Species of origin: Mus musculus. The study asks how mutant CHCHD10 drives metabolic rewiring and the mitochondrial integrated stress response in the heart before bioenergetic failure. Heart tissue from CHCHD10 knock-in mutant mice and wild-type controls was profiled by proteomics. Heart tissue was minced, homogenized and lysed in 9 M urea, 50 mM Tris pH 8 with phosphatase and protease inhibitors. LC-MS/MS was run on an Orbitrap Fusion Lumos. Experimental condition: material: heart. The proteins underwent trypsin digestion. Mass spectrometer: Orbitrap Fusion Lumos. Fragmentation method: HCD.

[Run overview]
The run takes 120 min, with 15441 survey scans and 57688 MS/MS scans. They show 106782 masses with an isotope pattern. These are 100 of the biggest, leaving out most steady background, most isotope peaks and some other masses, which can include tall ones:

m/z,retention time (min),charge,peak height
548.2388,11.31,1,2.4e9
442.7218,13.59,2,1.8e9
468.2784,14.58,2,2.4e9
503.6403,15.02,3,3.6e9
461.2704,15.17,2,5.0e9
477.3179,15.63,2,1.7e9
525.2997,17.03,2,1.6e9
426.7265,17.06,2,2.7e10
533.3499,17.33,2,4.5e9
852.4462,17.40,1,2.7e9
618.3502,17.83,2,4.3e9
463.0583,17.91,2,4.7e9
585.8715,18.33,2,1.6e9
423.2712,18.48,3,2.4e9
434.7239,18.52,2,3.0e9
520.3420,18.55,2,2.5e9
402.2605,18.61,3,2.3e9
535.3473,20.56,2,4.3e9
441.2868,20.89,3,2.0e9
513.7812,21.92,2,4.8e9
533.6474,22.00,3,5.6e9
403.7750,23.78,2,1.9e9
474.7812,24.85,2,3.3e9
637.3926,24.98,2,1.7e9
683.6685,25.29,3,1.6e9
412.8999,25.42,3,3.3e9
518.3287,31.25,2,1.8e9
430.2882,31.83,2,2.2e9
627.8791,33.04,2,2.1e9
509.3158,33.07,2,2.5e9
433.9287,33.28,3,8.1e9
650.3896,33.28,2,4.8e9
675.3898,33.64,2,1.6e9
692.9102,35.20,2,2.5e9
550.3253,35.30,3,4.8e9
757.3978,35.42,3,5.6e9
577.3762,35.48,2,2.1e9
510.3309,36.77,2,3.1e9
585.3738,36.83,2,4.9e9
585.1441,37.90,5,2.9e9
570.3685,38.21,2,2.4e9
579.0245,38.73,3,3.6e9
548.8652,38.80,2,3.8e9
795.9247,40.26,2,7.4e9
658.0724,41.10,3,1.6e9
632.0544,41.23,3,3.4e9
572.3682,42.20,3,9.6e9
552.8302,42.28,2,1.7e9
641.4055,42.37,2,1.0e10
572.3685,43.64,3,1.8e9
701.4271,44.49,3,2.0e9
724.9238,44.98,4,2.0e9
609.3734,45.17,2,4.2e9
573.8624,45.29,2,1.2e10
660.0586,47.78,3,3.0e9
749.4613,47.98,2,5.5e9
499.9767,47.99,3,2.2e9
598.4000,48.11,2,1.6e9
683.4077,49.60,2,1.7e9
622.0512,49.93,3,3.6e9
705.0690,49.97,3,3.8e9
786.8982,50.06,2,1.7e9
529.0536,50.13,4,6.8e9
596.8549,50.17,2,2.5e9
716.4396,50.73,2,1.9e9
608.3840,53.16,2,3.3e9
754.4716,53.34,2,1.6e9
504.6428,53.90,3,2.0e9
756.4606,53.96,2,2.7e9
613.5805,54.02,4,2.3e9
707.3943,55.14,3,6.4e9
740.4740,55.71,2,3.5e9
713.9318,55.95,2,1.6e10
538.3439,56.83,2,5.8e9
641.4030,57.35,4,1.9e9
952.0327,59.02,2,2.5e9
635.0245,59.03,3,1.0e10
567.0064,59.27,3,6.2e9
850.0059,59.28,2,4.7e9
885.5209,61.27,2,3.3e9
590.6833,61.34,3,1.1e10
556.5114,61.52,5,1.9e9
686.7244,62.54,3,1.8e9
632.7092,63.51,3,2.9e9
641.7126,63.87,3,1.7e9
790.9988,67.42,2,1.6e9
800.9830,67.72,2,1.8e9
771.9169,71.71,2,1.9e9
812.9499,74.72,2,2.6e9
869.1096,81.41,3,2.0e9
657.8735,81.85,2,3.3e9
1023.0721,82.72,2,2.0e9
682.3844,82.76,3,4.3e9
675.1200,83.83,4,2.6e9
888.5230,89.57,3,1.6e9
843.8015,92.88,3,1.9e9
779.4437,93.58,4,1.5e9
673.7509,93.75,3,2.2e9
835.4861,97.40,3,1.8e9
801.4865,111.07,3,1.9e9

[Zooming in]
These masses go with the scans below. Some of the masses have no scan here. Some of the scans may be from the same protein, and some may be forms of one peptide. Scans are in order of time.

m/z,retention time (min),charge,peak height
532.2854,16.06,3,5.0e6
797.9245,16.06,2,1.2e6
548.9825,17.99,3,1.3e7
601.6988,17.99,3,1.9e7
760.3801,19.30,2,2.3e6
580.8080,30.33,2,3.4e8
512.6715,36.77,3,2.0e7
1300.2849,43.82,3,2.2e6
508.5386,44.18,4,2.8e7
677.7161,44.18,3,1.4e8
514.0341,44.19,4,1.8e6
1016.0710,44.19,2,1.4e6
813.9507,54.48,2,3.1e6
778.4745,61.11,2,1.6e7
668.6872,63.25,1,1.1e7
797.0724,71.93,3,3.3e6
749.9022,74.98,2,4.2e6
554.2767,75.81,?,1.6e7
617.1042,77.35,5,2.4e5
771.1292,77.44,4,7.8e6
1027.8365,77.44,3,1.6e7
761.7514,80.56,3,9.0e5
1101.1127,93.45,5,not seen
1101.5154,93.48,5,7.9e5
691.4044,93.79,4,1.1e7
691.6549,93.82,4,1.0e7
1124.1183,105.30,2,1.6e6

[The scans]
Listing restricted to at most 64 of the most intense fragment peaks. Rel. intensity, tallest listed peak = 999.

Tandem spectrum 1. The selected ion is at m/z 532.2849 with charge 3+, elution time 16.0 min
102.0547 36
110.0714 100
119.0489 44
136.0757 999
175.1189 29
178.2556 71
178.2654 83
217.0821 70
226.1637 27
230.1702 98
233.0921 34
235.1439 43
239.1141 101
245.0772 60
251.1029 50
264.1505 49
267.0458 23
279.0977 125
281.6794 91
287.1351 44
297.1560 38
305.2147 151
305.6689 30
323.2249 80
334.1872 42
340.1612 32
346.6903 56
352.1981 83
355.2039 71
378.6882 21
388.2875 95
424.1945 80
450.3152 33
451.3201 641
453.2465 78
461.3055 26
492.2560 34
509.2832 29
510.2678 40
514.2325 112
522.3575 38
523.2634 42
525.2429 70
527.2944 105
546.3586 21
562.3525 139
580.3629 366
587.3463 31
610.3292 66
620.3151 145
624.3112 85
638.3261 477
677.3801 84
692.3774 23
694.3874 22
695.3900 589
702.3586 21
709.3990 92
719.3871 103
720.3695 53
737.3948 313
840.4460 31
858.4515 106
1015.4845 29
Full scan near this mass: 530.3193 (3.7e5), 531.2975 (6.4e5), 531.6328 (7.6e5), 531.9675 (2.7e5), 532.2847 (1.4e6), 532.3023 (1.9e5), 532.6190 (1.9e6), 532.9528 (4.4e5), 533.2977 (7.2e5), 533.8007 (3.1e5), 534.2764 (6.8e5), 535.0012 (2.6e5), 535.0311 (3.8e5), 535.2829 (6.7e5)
Annotation: 102.0547 [immonium E], 110.0714 [immonium H], 136.0757 [immonium Y], 217.0821 [int. DE-CO], 226.1637 [y1²⁺], 239.1141 [int. TH], 245.0772 [int. DE], 251.1029 [int. YD-CO], 279.0977 [int. YD], 281.6794 [y2-H2O²⁺], 287.1351 [int. TGQ], 305.2147 [whole tag], 334.1872 [b3-H2O], 340.1612 [int. THT], 352.1981 [b3], 424.1945 [int. HTGQ], 451.3201 [y1], 453.2465 [b4], 492.2560 [b5-H2O], 510.2678 [b5], 562.3525 [y2-H2O], 580.3629 [y2], 610.3292 [a6], 620.3151 [b6-H2O], 638.3261 [b6], 677.3801 [y3-H2O], 695.3900 [y3], 709.3990 [a7], 719.3871 [b7-H2O], 720.3695 [b7-NH3], 737.3948 [b7], 840.4460 [y4-H2O], 858.4515 [y4], 1015.4845 [b9]
Match: ITHTGQVYDEK(+304.21) (99%)

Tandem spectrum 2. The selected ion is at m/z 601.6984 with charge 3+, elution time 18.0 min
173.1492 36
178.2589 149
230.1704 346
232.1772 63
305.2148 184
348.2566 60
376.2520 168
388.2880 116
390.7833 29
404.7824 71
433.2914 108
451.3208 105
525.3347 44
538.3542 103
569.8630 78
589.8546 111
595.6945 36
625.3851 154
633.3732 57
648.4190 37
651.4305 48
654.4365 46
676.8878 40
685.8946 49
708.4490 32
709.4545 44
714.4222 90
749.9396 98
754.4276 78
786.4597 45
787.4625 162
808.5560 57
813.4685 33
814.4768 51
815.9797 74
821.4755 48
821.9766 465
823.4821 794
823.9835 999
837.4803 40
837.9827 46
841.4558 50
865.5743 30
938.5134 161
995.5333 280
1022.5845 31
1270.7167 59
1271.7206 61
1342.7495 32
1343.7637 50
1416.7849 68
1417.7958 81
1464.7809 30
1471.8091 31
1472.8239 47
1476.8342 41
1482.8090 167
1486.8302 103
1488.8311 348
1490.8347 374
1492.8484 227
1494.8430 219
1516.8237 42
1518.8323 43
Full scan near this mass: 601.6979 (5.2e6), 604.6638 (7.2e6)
Annotation: 305.2148 [whole tag], 348.2566 [a1], 376.2520 [b1], 404.7824 [b2²⁺], 433.2914 [b3²⁺], 451.3208 [y1], 525.3347 [b5²⁺], 538.3542 [y2], 589.8546 [b6²⁺], 595.6945 [parent-H2O³⁺], 625.3851 [y3], 633.3732 [b7²⁺], 676.8878 [b8²⁺], 714.4222 [y8²⁺], 754.4276 [y4], 808.5560 [b2], 841.4558 [y5], 865.5743 [b3], 938.5134 [y6], 995.5333 [y7]
Match: (+304.21)-AK(+304.21)GPSESSK(+304.21) (99%)

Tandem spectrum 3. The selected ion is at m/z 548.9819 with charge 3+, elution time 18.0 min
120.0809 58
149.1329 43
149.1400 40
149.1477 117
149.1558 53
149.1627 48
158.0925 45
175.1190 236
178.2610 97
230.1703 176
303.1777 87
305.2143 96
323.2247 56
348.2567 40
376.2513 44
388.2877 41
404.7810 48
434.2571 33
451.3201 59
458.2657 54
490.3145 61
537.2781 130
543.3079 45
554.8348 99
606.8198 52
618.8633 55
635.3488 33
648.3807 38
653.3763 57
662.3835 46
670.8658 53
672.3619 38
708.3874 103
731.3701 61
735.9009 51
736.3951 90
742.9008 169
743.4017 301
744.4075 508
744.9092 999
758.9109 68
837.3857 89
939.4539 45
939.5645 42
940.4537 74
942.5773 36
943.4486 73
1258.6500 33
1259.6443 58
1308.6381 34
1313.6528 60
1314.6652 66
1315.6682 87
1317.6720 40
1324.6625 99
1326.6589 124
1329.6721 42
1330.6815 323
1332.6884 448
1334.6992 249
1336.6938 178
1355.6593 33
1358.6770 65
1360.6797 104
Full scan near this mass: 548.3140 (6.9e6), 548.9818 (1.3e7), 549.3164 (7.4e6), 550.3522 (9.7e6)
Annotation: 120.0809 [immonium F], 158.0925 [y1-NH3], 175.1190 [y1], 305.2143 [whole tag], 348.2567 [a1], 376.2513 [b1], 404.7810 [b2²⁺], 490.3145 [b4²⁺], 537.2781 [y4], 543.3079 [parent-NH3³⁺], 554.8348 [b5²⁺], 618.8633 [b6²⁺], 635.3488 [y8²⁺], 653.3763 [b7-H2O²⁺], 662.3835 [b7²⁺], 837.3857 [y7]
Match: (+304.21)-AK(+304.21)GNEQSFR (99%)

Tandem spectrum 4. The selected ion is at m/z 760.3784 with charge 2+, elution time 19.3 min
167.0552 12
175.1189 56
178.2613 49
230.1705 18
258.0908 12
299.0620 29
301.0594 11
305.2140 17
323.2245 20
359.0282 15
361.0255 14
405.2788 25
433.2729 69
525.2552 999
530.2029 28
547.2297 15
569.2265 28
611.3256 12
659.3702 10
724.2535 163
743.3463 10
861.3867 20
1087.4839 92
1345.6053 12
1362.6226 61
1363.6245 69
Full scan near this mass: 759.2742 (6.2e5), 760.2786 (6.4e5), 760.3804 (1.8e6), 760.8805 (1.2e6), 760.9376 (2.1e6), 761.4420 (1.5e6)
Annotation: 175.1189 [y1], 305.2140 [whole tag], 405.2788 [a1], 433.2729 [b1], 530.2029 [y4-NH3], 547.2297 [y4], 659.3702 [b3], 861.3867 [y7], 1087.4839 [y9]
Match: (+304.21)-QPEVTNPC(+57.02)DR (90%)

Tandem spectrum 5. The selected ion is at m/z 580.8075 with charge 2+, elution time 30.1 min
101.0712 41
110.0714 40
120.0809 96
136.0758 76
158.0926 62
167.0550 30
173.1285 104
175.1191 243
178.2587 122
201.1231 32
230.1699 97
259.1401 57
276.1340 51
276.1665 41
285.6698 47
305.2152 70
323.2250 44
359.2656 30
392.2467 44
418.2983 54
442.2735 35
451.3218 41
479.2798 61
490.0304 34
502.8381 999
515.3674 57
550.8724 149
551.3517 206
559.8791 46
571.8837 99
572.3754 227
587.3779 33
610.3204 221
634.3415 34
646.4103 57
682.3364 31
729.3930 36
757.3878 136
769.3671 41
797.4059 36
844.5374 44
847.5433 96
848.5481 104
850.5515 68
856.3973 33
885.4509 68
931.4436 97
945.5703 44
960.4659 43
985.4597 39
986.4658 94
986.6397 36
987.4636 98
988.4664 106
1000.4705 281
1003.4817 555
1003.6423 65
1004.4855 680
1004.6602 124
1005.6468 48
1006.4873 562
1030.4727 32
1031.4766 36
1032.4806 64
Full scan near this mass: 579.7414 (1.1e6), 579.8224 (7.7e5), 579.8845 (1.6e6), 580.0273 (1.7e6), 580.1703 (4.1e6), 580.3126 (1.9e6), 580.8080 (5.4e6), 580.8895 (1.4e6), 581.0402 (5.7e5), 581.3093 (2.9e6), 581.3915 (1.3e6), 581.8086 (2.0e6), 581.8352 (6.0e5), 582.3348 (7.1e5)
Annotation: 101.0712 [immonium Q], 120.0809 [immonium F], 158.0926 [y1-NH3], 175.1191 [y1], 259.1401 [y2-NH3], 276.1665 [y2], 305.2152 [whole tag], 392.2467 [b1], 479.2798 [b2], 610.3204 [b3], 682.3364 [y5], 729.3930 [a4], 757.3878 [b4], 769.3671 [y6], 885.4509 [b5]
Match: (+304.21)-SSMFQTR (90%)

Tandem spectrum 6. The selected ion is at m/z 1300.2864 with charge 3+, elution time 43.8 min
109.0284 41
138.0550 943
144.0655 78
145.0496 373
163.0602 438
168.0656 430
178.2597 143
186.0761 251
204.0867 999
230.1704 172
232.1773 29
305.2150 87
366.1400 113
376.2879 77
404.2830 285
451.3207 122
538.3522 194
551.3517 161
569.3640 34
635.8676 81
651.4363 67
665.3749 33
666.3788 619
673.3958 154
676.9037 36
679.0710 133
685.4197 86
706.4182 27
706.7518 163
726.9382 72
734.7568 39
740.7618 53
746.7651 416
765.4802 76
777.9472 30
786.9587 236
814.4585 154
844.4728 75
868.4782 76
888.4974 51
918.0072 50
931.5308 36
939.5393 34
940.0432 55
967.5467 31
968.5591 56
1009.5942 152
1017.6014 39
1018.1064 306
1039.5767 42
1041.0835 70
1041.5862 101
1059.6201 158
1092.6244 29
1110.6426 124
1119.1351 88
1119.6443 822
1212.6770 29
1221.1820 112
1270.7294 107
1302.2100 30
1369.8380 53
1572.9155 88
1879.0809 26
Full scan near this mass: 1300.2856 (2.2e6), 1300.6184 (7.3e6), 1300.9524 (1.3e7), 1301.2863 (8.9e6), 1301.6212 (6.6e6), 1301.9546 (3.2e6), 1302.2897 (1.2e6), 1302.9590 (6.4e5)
Annotation: no assignments
Match: unassigned

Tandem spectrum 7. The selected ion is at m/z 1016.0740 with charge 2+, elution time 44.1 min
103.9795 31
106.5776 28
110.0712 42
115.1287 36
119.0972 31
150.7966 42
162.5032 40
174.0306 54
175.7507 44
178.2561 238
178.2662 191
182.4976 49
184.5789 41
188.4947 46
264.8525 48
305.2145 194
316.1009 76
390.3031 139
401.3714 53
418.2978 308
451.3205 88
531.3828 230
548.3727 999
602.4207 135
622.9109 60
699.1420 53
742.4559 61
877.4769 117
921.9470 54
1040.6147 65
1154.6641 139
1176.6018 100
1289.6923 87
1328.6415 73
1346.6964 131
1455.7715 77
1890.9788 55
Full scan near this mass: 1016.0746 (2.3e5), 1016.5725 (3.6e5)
Annotation: 110.0712 [immonium H], 305.2145 [whole tag], 390.3031 [a1], 418.2978 [b1], 451.3205 [y1], 531.3828 [b2], 548.3727 [y2], 602.4207 [b3], 742.4559 [y4], 877.4769 [b5], 1040.6147 [y8], 1154.6641 [y10], 1176.6018 [b10], 1289.6923 [b11], 1346.6964 [b12]
Match: (+304.21)-IIAC(+57.02)DGGGGALGHPK(+304.21) (99%)

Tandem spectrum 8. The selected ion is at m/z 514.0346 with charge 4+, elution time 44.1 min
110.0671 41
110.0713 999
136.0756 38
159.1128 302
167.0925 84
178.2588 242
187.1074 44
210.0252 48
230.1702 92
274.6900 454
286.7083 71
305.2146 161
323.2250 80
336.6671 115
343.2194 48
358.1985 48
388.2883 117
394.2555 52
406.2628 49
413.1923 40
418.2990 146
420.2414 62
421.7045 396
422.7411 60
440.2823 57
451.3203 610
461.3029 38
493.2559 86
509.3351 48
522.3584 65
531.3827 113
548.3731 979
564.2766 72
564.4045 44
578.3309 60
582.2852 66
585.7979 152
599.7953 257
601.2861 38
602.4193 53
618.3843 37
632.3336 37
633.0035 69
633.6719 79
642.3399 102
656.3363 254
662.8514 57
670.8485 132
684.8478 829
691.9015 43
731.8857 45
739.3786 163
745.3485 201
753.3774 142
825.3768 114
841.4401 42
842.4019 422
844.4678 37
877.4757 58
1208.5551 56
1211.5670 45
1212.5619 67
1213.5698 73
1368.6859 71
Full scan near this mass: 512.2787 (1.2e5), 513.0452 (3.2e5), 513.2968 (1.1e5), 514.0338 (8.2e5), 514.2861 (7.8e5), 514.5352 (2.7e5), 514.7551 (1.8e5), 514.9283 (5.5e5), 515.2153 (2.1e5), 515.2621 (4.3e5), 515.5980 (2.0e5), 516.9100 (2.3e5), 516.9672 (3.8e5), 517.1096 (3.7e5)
Annotation: 110.0713 [immonium H], 274.6900 [y2²⁺], 305.2146 [whole tag], 343.2194 [y3²⁺], 418.2990 [b1], 451.3203 [y1], 531.3827 [b2], 548.3731 [y2], 602.4193 [b3], 753.3774 [b13²⁺], 1368.6859 [b12]
Match: (+304.21)-IIAC(+57.02)DGGGGALGHPK(+304.21) and a sodium ion in place of a proton (+21.982 Da), position not fixed by the fragments (40%)

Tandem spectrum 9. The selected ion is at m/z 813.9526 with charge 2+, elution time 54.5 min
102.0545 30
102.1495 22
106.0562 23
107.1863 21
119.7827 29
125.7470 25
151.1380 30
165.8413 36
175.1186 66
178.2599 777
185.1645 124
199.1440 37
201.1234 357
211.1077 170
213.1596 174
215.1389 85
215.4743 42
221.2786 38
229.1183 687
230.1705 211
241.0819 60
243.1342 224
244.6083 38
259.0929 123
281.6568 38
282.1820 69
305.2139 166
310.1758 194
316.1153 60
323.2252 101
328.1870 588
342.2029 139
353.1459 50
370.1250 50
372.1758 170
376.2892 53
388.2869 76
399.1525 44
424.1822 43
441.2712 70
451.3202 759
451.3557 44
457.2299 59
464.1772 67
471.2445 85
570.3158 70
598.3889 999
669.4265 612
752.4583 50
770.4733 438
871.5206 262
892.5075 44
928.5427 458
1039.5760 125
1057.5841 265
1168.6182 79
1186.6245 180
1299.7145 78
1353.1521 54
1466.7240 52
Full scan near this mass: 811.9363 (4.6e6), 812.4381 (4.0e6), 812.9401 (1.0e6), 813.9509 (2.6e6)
Annotation: 102.0545 [a1], 185.1645 [int. VL-CO], 199.1440 [int. VV], 201.1234 [a2], 211.1077 [b2-H2O], 213.1596 [int. VL], 215.1389 [int. LE-CO], 229.1183 [b2], 241.0819 [int. EE-H2O], 243.1342 [int. LE], 259.0929 [int. EE], 305.2139 [whole tag], 310.1758 [b3-H2O], 316.1153 [int. EEG], 328.1870 [b3], 342.2029 [int. VLE], 372.1758 [int. LEE], 441.2712 [b4], 451.3202 [y1], 471.2445 [int. VLEE], 570.3158 [b5], 598.3889 [y2], 669.4265 [y3], 752.4583 [y4-H2O], 770.4733 [y4], 871.5206 [y5], 928.5427 [y6], 1039.5760 [y7-H2O], 1057.5841 [y7], 1168.6182 [y8-H2O], 1186.6245 [y8], 1299.7145 [y9]
Match: EVVLEEGTTAFK(+304.21) (99%)

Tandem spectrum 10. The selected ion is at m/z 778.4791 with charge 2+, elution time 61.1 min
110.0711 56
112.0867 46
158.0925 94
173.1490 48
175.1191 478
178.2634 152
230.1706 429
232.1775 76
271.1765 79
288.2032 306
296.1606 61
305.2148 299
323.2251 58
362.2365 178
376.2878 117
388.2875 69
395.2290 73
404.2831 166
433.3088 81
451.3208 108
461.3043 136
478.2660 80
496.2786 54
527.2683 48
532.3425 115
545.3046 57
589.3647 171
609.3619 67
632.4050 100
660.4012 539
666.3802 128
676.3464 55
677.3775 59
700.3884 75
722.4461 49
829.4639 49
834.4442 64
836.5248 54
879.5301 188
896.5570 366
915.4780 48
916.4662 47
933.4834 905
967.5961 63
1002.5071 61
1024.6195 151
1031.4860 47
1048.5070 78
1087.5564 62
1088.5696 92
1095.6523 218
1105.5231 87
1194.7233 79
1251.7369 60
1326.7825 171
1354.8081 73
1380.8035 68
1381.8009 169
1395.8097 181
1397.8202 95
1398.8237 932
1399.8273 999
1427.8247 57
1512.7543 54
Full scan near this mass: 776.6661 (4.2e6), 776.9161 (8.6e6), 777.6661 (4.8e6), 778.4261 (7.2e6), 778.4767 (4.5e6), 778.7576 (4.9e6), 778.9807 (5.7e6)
Annotation: 112.0867 [immonium R-NH3], 158.0925 [y1-NH3], 175.1191 [y1], 271.1765 [y2-NH3], 288.2032 [y2], 296.1606 [int. PPT], 305.2148 [whole tag], 362.2365 [b1], 395.2290 [int. PPTV], 433.3088 [a2], 461.3043 [b2], 496.2786 [int. PPTVT], 532.3425 [b3], 589.3647 [b4], 609.3619 [int. PPTVTL], 632.4050 [a5], 660.4012 [b5], 879.5301 [y8-NH3], 896.5570 [y8], 967.5961 [y9], 1024.6195 [y10], 1095.6523 [y11], 1194.7233 [y12]
Match: (+304.21)-GVAGAPPTVTLLR (99%)

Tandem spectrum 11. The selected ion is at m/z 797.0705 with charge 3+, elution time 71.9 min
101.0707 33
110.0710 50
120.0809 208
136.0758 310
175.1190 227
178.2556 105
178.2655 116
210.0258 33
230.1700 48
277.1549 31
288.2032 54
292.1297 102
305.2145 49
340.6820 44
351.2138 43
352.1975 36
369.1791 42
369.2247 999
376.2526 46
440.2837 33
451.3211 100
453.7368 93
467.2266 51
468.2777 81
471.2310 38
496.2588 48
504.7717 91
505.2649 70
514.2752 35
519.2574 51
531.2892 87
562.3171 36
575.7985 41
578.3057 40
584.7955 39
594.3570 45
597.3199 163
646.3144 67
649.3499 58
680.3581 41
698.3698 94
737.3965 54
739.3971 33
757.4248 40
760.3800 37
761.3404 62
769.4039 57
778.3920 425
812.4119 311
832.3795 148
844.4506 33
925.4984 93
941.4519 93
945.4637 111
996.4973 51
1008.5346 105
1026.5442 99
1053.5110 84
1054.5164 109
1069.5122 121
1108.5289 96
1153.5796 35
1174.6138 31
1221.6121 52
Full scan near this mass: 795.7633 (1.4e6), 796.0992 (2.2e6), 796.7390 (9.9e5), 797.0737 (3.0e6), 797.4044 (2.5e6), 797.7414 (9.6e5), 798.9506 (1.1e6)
Annotation: 101.0707 [immonium Q], 136.0758 [immonium Y], 175.1190 [y1], 288.2032 [y2], 305.2145 [whole tag], 376.2526 [b1], 531.2892 [y4], 562.3171 [b3], 646.3144 [y5], 649.3499 [b4], 760.3800 [b5-H2O], 761.3404 [y6], 778.3920 [b5], 832.3795 [y7], 941.4519 [b6], 945.4637 [y8], 1069.5122 [b7], 1108.5289 [y9], 1221.6121 [y10]
Match: (+304.21)-AEGSEYQVLYIADDNEIR (99%)

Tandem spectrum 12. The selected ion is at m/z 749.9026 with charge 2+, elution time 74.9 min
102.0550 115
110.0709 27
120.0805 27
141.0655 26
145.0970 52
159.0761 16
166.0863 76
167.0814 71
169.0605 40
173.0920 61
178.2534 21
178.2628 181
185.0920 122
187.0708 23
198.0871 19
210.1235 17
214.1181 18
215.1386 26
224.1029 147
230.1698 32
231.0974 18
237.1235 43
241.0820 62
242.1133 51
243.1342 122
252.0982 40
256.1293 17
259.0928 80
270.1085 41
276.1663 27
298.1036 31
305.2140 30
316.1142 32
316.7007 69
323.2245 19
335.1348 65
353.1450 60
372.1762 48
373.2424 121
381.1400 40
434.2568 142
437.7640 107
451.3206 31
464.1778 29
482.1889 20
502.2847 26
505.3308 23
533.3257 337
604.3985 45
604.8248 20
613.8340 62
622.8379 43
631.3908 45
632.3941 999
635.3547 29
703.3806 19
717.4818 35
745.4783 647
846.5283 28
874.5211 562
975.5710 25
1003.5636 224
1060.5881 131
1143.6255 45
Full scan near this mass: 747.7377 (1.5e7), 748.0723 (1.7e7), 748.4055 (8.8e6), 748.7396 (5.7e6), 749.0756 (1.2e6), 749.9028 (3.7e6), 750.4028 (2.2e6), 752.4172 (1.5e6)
Annotation: 102.0550 [immonium E], 120.0805 [immonium F], 141.0655 [int. GT-H2O], 145.0970 [int. TA-CO], 159.0761 [int. GT], 166.0863 [y1], 169.0605 [int. EG-H2O], 173.0920 [int. TA], 187.0708 [int. EG], 215.1386 [int. LE-CO], 231.0974 [int. EE-CO], 237.1235 [y2], 241.0820 [int. EE-H2O], 243.1342 [int. LE], 259.0928 [int. EE], 298.1036 [int. EEG-H2O], 305.2140 [whole tag], 316.1142 [int. EEG], 372.1762 [int. LEE], 434.2568 [b1], 505.3308 [a2], 533.3257 [b2], 604.3985 [a3], 632.3941 [b3], 717.4818 [a4], 745.4783 [b4], 846.5283 [a5], 874.5211 [b5], 975.5710 [a6], 1003.5636 [b6], 1060.5881 [b7], 1143.6255 [b8-H2O]
Match: (+304.21)-EVVLEEGTTAF (99%)

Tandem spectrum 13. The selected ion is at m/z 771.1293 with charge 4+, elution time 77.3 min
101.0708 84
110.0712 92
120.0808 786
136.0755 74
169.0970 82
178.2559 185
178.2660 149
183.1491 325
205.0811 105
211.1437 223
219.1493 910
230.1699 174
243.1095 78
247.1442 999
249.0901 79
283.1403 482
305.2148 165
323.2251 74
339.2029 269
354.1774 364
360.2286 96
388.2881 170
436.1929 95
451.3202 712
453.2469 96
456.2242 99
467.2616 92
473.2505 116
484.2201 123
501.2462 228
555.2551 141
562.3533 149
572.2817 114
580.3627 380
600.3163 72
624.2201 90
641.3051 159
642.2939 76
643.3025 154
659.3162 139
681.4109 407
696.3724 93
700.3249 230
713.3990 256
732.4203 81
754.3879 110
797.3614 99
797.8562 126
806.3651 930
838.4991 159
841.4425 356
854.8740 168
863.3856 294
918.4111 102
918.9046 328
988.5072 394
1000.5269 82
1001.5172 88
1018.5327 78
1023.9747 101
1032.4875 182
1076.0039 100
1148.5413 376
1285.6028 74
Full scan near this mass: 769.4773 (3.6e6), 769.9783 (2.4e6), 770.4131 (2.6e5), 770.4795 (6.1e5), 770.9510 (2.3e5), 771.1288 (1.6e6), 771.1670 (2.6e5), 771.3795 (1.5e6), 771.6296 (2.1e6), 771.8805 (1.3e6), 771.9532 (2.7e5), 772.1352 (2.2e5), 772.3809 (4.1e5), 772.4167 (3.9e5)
Annotation: 101.0708 [immonium Q], 110.0712 [immonium H], 120.0808 [immonium F], 169.0970 [int. PA], 183.1491 [int. LP-CO], 211.1437 [int. LP], 219.1493 [a2], 243.1095 [int. QN], 247.1442 [b2], 283.1403 [int. PAN], 305.2148 [whole tag], 339.2029 [int. PLQ], 354.1774 [int. PANA], 360.2286 [b3], 451.3202 [y1], 453.2469 [int. PLQN], 501.2462 [int. PANAF], 562.3533 [y2-H2O], 572.2817 [int. PANAFA], 580.3627 [y2], 624.2201 [int. PDNHC(+57.02)], 643.3025 [y7²⁺], 681.4109 [y3], 696.3724 [b7-NH3], 700.3249 [y8²⁺], 713.3990 [b7], 797.3614 [y10-H2O²⁺], 797.8562 [y10-NH3²⁺], 806.3651 [y10²⁺], 841.4425 [y4], 854.8740 [y11-NH3²⁺], 863.3856 [y11²⁺], 918.4111 [y12-H2O²⁺], 918.9046 [y12-NH3²⁺], 988.5072 [y5], 1000.5269 [b10-H2O], 1001.5172 [b10-NH3], 1018.5327 [b10], 1023.9747 [y14-NH3²⁺], 1032.4875 [y14²⁺], 1076.0039 [y15²⁺], 1148.5413 [y6], 1285.6028 [y7]
Match: FVLPANAFASPLQNPDNHC(+57.02)FC(+57.02)TEK(+304.21) (99%)

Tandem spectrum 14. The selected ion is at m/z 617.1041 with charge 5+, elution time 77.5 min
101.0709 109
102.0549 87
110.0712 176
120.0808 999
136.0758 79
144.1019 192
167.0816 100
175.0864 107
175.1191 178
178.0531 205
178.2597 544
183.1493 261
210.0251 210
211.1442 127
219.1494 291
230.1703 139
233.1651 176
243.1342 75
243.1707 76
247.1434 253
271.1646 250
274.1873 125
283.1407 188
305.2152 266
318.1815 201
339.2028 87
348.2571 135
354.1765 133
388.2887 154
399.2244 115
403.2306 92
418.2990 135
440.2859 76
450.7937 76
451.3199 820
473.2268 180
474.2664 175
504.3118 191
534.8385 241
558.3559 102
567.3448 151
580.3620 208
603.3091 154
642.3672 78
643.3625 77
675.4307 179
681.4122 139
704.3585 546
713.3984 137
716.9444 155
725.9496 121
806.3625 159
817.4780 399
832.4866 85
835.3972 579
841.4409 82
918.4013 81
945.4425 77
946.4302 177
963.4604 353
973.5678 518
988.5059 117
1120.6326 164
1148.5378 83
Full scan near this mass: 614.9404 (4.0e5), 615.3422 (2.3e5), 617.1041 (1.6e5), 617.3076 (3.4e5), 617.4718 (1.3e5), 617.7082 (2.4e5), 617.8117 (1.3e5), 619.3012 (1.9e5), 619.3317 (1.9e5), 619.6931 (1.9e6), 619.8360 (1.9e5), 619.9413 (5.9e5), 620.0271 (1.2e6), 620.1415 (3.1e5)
Same neutral mass as scan 13, in a different charge state and at about the same time. Shared peaks include that scan's b7, y1, y2, y3, y4, y5, y6 and y10²⁺.
Annotation: 101.0709 [immonium Q], 102.0549 [immonium E], 110.0712 [immonium H], 120.0808 [immonium F], 219.1494 [a2], 247.1434 [b2], 283.1407 [int. PAN], 305.2152 [whole tag], 339.2028 [int. PLQ], 354.1765 [int. PANA], 451.3199 [y1], 580.3620 [y2], 642.3672 [b6], 681.4122 [y3], 713.3984 [b7], 806.3625 [y10²⁺], 841.4409 [y4], 918.4013 [y12-H2O²⁺], 988.5059 [y5], 1148.5378 [y6]
Match: FVLPANAFASPLQNPDNHC(+57.02)FC(+57.02)TEK(+304.21) (90%)

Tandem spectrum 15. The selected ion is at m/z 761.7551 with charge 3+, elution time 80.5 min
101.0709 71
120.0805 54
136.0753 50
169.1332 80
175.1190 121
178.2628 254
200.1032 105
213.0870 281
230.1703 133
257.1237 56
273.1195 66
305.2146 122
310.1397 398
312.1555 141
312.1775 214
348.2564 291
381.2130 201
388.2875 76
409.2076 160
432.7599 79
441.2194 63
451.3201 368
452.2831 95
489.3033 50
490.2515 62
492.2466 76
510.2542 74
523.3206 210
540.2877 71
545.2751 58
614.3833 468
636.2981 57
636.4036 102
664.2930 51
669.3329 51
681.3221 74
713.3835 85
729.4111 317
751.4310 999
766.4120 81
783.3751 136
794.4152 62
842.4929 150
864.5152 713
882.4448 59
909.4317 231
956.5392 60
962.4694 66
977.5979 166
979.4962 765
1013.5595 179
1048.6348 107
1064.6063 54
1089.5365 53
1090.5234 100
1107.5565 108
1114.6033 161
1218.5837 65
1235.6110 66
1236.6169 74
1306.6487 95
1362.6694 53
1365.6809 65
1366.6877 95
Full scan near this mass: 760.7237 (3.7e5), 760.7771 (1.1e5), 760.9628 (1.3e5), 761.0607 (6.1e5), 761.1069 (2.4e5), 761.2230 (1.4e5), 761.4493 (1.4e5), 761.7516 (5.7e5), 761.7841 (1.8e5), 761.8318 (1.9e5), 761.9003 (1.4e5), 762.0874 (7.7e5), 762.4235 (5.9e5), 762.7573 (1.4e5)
Annotation: 101.0709 [immonium Q], 120.0805 [immonium F], 175.1190 [y1], 200.1032 [int. AQ], 257.1237 [int. QQ], 305.2146 [whole tag], 312.1775 [y2], 441.2194 [y3], 452.2831 [b1], 490.2515 [y8²⁺], 523.3206 [b2], 540.2877 [y4], 545.2751 [y9-H2O²⁺], 636.4036 [b3], 669.3329 [y5], 751.4310 [b4], 783.3751 [y6], 864.5152 [b5], 882.4448 [y7], 962.4694 [y8-NH3], 977.5979 [b6], 979.4962 [y8], 1048.6348 [b7], 1089.5365 [y9-H2O], 1090.5234 [y9-NH3], 1107.5565 [y9], 1218.5837 [y10-NH3], 1235.6110 [y10], 1236.6169 [y10 13C], 1306.6487 [y11]
Match: (+304.21)-FAIDLIAQQPVNEVEHR (99%)

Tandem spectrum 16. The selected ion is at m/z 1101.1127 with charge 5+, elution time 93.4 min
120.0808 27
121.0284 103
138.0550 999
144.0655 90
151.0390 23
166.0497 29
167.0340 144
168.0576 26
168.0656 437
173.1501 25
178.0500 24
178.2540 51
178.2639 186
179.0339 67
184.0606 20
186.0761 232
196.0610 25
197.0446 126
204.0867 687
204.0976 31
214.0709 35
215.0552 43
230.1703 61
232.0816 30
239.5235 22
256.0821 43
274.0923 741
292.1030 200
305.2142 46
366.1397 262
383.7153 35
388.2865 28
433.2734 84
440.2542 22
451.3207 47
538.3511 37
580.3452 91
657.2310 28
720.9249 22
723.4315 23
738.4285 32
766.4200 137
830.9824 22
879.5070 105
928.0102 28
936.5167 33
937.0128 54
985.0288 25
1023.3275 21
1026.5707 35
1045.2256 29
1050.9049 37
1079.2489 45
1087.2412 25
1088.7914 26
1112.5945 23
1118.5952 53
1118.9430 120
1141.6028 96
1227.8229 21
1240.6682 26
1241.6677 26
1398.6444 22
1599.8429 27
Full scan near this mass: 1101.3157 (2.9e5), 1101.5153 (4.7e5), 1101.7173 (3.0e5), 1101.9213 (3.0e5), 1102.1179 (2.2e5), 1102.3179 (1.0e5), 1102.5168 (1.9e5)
Annotation: 120.0808 [immonium F], 138.0550 [ox HexNAc fragment], 144.0655 [ox HexNAc fragment], 168.0656 [ox HexNAc-2H2O], 186.0761 [ox HexNAc-H2O], 204.0867 [ox HexNAc], 305.2142 [whole tag], 366.1397 [ox HexHexNAc], 433.2734 [b1], 451.3207 [y1], 538.3511 [y2], 580.3452 [b2], 738.4285 [a3], 766.4200 [b3], 879.5070 [b4], 1026.5707 [b5], 1050.9049 [Y0³⁺], 1118.5952 [Y1³⁺], 1141.6028 [b6], 1240.6682 [b7], 1241.6677 [b7 13C]
Match: (+304.21)-QFWIFDVQNPDDVAK(+304.21)NSSK(+304.21) carrying about 2351 Da of N-glycan of unsettled composition (90%)

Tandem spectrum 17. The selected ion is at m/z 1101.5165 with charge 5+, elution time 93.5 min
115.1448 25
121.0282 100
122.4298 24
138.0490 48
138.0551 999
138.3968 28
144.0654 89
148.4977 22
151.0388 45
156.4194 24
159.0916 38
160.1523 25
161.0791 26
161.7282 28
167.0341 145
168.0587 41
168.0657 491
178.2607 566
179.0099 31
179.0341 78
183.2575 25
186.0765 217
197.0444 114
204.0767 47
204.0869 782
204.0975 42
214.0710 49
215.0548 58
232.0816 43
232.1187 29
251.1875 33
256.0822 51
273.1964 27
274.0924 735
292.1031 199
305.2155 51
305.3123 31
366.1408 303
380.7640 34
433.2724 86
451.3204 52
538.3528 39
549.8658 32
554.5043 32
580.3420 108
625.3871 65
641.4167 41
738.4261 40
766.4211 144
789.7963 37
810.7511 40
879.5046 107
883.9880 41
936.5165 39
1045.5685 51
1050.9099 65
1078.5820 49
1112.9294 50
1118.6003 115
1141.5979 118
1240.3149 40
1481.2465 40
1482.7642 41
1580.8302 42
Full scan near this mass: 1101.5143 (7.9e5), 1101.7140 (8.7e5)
Annotation: 138.0551 [ox HexNAc fragment], 144.0654 [ox HexNAc fragment], 159.0916 [immonium W], 168.0657 [ox HexNAc-2H2O], 186.0765 [ox HexNAc-H2O], 204.0869 [ox HexNAc], 305.2155 [whole tag], 366.1408 [ox HexHexNAc], 433.2724 [b1], 451.3204 [y1], 538.3528 [y2], 580.3420 [b2], 625.3871 [y3], 738.4261 [a3], 766.4211 [b3], 879.5046 [b4], 1050.9099 [Y0³⁺], 1118.6003 [Y1³⁺], 1141.5979 [b6], 1240.3149 [Y3³⁺], 1482.7642 [b9]
Match: (+304.21)-QFWIFDVQNPDDVAK(+304.21)NSSK(+304.21) carrying about 2353 Da of N-glycan of unsettled composition (90%)

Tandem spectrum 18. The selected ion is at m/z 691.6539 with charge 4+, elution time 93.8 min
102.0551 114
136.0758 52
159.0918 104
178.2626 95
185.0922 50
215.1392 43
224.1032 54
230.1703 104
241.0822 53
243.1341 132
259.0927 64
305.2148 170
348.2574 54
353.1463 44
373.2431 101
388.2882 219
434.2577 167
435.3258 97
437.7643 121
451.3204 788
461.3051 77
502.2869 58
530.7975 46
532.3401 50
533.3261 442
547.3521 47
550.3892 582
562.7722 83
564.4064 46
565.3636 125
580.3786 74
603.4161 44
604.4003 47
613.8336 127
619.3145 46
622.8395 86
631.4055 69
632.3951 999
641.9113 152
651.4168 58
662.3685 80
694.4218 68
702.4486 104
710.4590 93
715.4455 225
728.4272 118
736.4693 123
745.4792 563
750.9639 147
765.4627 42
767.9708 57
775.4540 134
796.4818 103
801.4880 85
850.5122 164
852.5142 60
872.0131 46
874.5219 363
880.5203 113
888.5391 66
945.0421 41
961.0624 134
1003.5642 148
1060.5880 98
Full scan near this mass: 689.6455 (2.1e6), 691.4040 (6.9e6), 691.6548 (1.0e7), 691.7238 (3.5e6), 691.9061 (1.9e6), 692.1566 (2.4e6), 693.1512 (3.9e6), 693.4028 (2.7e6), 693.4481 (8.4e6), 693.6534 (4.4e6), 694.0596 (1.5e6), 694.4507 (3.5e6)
Annotation: 102.0551 [immonium E], 159.0918 [immonium W], 215.1392 [int. LE-CO], 241.0822 [int. EE-H2O], 243.1341 [int. LE], 259.0927 [int. EE], 305.2148 [whole tag], 434.2577 [b1], 451.3204 [y1], 533.3261 [b2], 547.3521 [int. K(+304.21)N], 550.3892 [y2], 580.3786 [int. FK(+304.21)], 604.4003 [a3], 632.3951 [b3], 641.9113 [y5²⁺], 651.4168 [int. AFK(+304.21)], 694.4218 [int. FK(+304.21)N], 715.4455 [y6²⁺], 736.4693 [y3], 745.4792 [b4], 750.9639 [y7²⁺], 765.4627 [int. AFK(+304.21)N], 801.4880 [y8²⁺], 850.5122 [y4], 872.0131 [y10-NH3²⁺], 874.5219 [b5], 880.5203 [y10²⁺], 945.0421 [y11²⁺], 1003.5642 [b6], 1060.5880 [b7]
Match: (+304.21)-EVVLEEGTTAFK(+304.21)NWVK(+304.21) selected as M+1 (99%)

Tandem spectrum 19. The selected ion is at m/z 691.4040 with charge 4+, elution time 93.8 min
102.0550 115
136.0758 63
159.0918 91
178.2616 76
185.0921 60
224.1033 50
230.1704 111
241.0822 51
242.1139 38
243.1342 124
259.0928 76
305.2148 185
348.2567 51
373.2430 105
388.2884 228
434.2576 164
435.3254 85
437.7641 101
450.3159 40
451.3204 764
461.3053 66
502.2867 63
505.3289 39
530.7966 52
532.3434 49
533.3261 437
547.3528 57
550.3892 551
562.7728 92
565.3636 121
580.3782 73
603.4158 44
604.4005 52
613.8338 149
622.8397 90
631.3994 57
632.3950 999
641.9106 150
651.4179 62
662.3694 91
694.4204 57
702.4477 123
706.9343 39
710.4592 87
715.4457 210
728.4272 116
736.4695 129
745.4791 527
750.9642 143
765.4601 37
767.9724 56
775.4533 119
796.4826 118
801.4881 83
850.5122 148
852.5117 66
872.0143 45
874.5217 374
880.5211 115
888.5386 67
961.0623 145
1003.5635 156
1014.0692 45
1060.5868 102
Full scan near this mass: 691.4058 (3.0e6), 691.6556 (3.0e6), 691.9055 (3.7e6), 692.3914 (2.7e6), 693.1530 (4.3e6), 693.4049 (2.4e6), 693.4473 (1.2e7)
Relative to scan 12, this peptide measures about 1263.80 Da heavier. Recurring here: scan 12's b1, b2, b3, b4, b5, b6 and b7.
Annotation: 102.0550 [immonium E], 159.0918 [immonium W], 241.0822 [int. EE-H2O], 243.1342 [int. LE], 259.0928 [int. EE], 305.2148 [whole tag], 434.2576 [b1], 451.3204 [y1], 505.3289 [a2], 533.3261 [b2], 547.3528 [int. K(+304.21)N], 550.3892 [y2], 580.3782 [int. FK(+304.21)], 604.4005 [a3], 632.3950 [b3], 641.9106 [y5²⁺], 651.4179 [int. AFK(+304.21)], 694.4204 [int. FK(+304.21)N], 706.9343 [y6-NH3²⁺], 715.4457 [y6²⁺], 736.4695 [y3], 745.4791 [b4], 750.9642 [y7²⁺], 765.4601 [int. AFK(+304.21)N], 801.4881 [y8²⁺], 850.5122 [y4], 872.0143 [y10-NH3²⁺], 874.5217 [b5], 880.5211 [y10²⁺], 1003.5635 [b6], 1014.0692 [b13²⁺], 1060.5868 [b7]
Match: (+304.21)-EVVLEEGTTAFK(+304.21)NWVK(+304.21) (99%)

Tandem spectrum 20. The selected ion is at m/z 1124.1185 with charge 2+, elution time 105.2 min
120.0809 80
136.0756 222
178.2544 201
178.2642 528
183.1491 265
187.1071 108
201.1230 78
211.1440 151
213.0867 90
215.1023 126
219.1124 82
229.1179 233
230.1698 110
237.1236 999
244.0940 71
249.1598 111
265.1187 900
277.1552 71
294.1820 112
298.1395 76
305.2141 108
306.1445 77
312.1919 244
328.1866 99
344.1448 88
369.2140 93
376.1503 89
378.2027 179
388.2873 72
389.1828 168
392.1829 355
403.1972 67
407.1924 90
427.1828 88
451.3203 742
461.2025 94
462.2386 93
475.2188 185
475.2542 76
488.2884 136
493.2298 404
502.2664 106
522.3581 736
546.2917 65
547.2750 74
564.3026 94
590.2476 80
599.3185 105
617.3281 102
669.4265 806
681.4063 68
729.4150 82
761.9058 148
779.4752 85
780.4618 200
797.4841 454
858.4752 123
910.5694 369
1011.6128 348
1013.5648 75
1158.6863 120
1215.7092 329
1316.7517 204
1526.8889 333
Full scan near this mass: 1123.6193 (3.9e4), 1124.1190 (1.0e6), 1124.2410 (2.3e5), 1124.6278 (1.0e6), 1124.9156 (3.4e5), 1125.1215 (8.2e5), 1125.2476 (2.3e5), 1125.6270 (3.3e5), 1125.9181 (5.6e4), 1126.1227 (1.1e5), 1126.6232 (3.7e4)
Annotation: 120.0809 [immonium F], 136.0756 [immonium Y], 183.1491 [int. PI-CO], 187.1071 [int. DV-CO], 201.1230 [int. LD-CO], 211.1440 [int. PI], 215.1023 [int. DV], 219.1124 [int. FA], 229.1179 [int. LD], 237.1236 [a2], 249.1598 [int. YL-CO], 265.1187 [b2], 277.1552 [int. YL], 294.1820 [int. PIT-H2O], 305.2141 [whole tag], 306.1445 [int. TGF], 312.1919 [int. PIT], 328.1866 [int. LDV], 344.1448 [int. DVE], 369.2140 [int. PITG], 378.2027 [b3], 392.1829 [int. YLD], 407.1924 [int. TGFT], 451.3203 [y1], 475.2188 [b4-H2O], 493.2298 [b4], 522.3581 [y2], 617.3281 [int. PITGFT], 669.4265 [y3], 779.4752 [y4-H2O], 780.4618 [y4-NH3], 797.4841 [y4], 910.5694 [y5], 1011.6128 [y6], 1158.6863 [y7], 1215.7092 [y8], 1316.7517 [y9], 1526.8889 [y11]
Match: TYLDVEPITGFTLQFAK(+304.21) (99%)

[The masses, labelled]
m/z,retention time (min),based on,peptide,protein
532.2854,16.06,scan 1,ITHTGQVYDEK(+304.21),Ndufs6
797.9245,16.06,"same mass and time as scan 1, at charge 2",ITHTGQVYDEK(+304.21),Ndufs6
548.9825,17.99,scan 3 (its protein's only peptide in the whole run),(+304.21)-AK(+304.21)GNEQSFR,H2-D1 (or a close relative) (rests on one peptide)
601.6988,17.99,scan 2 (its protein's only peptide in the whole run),(+304.21)-AK(+304.21)GPSESSK(+304.21),Dtd1 (rests on one peptide)
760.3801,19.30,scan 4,(+304.21)-QPEVTNPC(+57.02)DR,Lrp1
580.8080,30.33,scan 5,(+304.21)-SSMFQTR,Cd36
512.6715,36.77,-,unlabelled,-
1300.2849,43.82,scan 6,unlabelled,-
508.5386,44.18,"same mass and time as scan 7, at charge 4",(+304.21)-IIAC(+57.02)DGGGGALGHPK(+304.21),Ndufs6
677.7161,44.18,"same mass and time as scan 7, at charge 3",(+304.21)-IIAC(+57.02)DGGGGALGHPK(+304.21),Ndufs6
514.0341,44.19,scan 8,"(+304.21)-IIAC(+57.02)DGGGGALGHPK(+304.21) and a sodium ion in place of a proton (+21.982 Da), position not fixed by the fragments (only a guess)","Ndufs6, if the peptide is right"
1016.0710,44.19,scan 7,(+304.21)-IIAC(+57.02)DGGGGALGHPK(+304.21),Ndufs6
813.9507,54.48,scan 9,EVVLEEGTTAFK(+304.21),Cd36
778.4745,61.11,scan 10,(+304.21)-GVAGAPPTVTLLR,Lrp1
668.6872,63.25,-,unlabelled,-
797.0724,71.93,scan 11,(+304.21)-AEGSEYQVLYIADDNEIR,Lrp1
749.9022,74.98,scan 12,(+304.21)-EVVLEEGTTAF,Cd36
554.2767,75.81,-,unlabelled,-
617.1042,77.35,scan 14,FVLPANAFASPLQNPDNHC(+57.02)FC(+57.02)TEK(+304.21),Cd36
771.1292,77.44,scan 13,FVLPANAFASPLQNPDNHC(+57.02)FC(+57.02)TEK(+304.21),Cd36
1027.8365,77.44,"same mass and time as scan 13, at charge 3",FVLPANAFASPLQNPDNHC(+57.02)FC(+57.02)TEK(+304.21),Cd36
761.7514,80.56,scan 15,(+304.21)-FAIDLIAQQPVNEVEHR,Ndufs6
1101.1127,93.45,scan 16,"(+304.21)-QFWIFDVQNPDDVAK(+304.21)NSSK(+304.21) with an N-glycan of about 2351 Da, composition not settled",Cd36
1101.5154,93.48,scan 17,(+304.21)-QFWIFDVQNPDDVAK(+304.21)NSSK(+304.21) carrying about 2353 Da of N-glycan of unsettled composition,Cd36
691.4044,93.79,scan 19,(+304.21)-EVVLEEGTTAFK(+304.21)NWVK(+304.21),Cd36
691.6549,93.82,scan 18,(+304.21)-EVVLEEGTTAFK(+304.21)NWVK(+304.21) selected as M+1,Cd36
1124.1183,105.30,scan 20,TYLDVEPITGFTLQFAK(+304.21),Cd36

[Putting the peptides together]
- Scans 1, 7 and 15: 3 peptides of NADH dehydrogenase [ubiquinone] iron-sulfur protein 6, mitochondrial (Ndufs6, P52503). These scans cover residues 31-41 and 59-90 of its 116 residues. Scan 8 may belong here too.
- Scans 4, 10 and 11: 3 peptides of Prolow-density lipoprotein receptor-related protein 1 (Lrp1, Q91ZX7). These scans cover residues 772-784, 3863-3880 and 4145-4154 of its 4545 residues.
- Scans 5, 9, 12, 13, 14, 16, 17, 18, 19 and 20: 7 peptides of Platelet glycoprotein 4 (Cd36, Q08857). These scans cover residues 41-56, 64-82, 167-173, 293-316 and 369-385 of its 472 residues.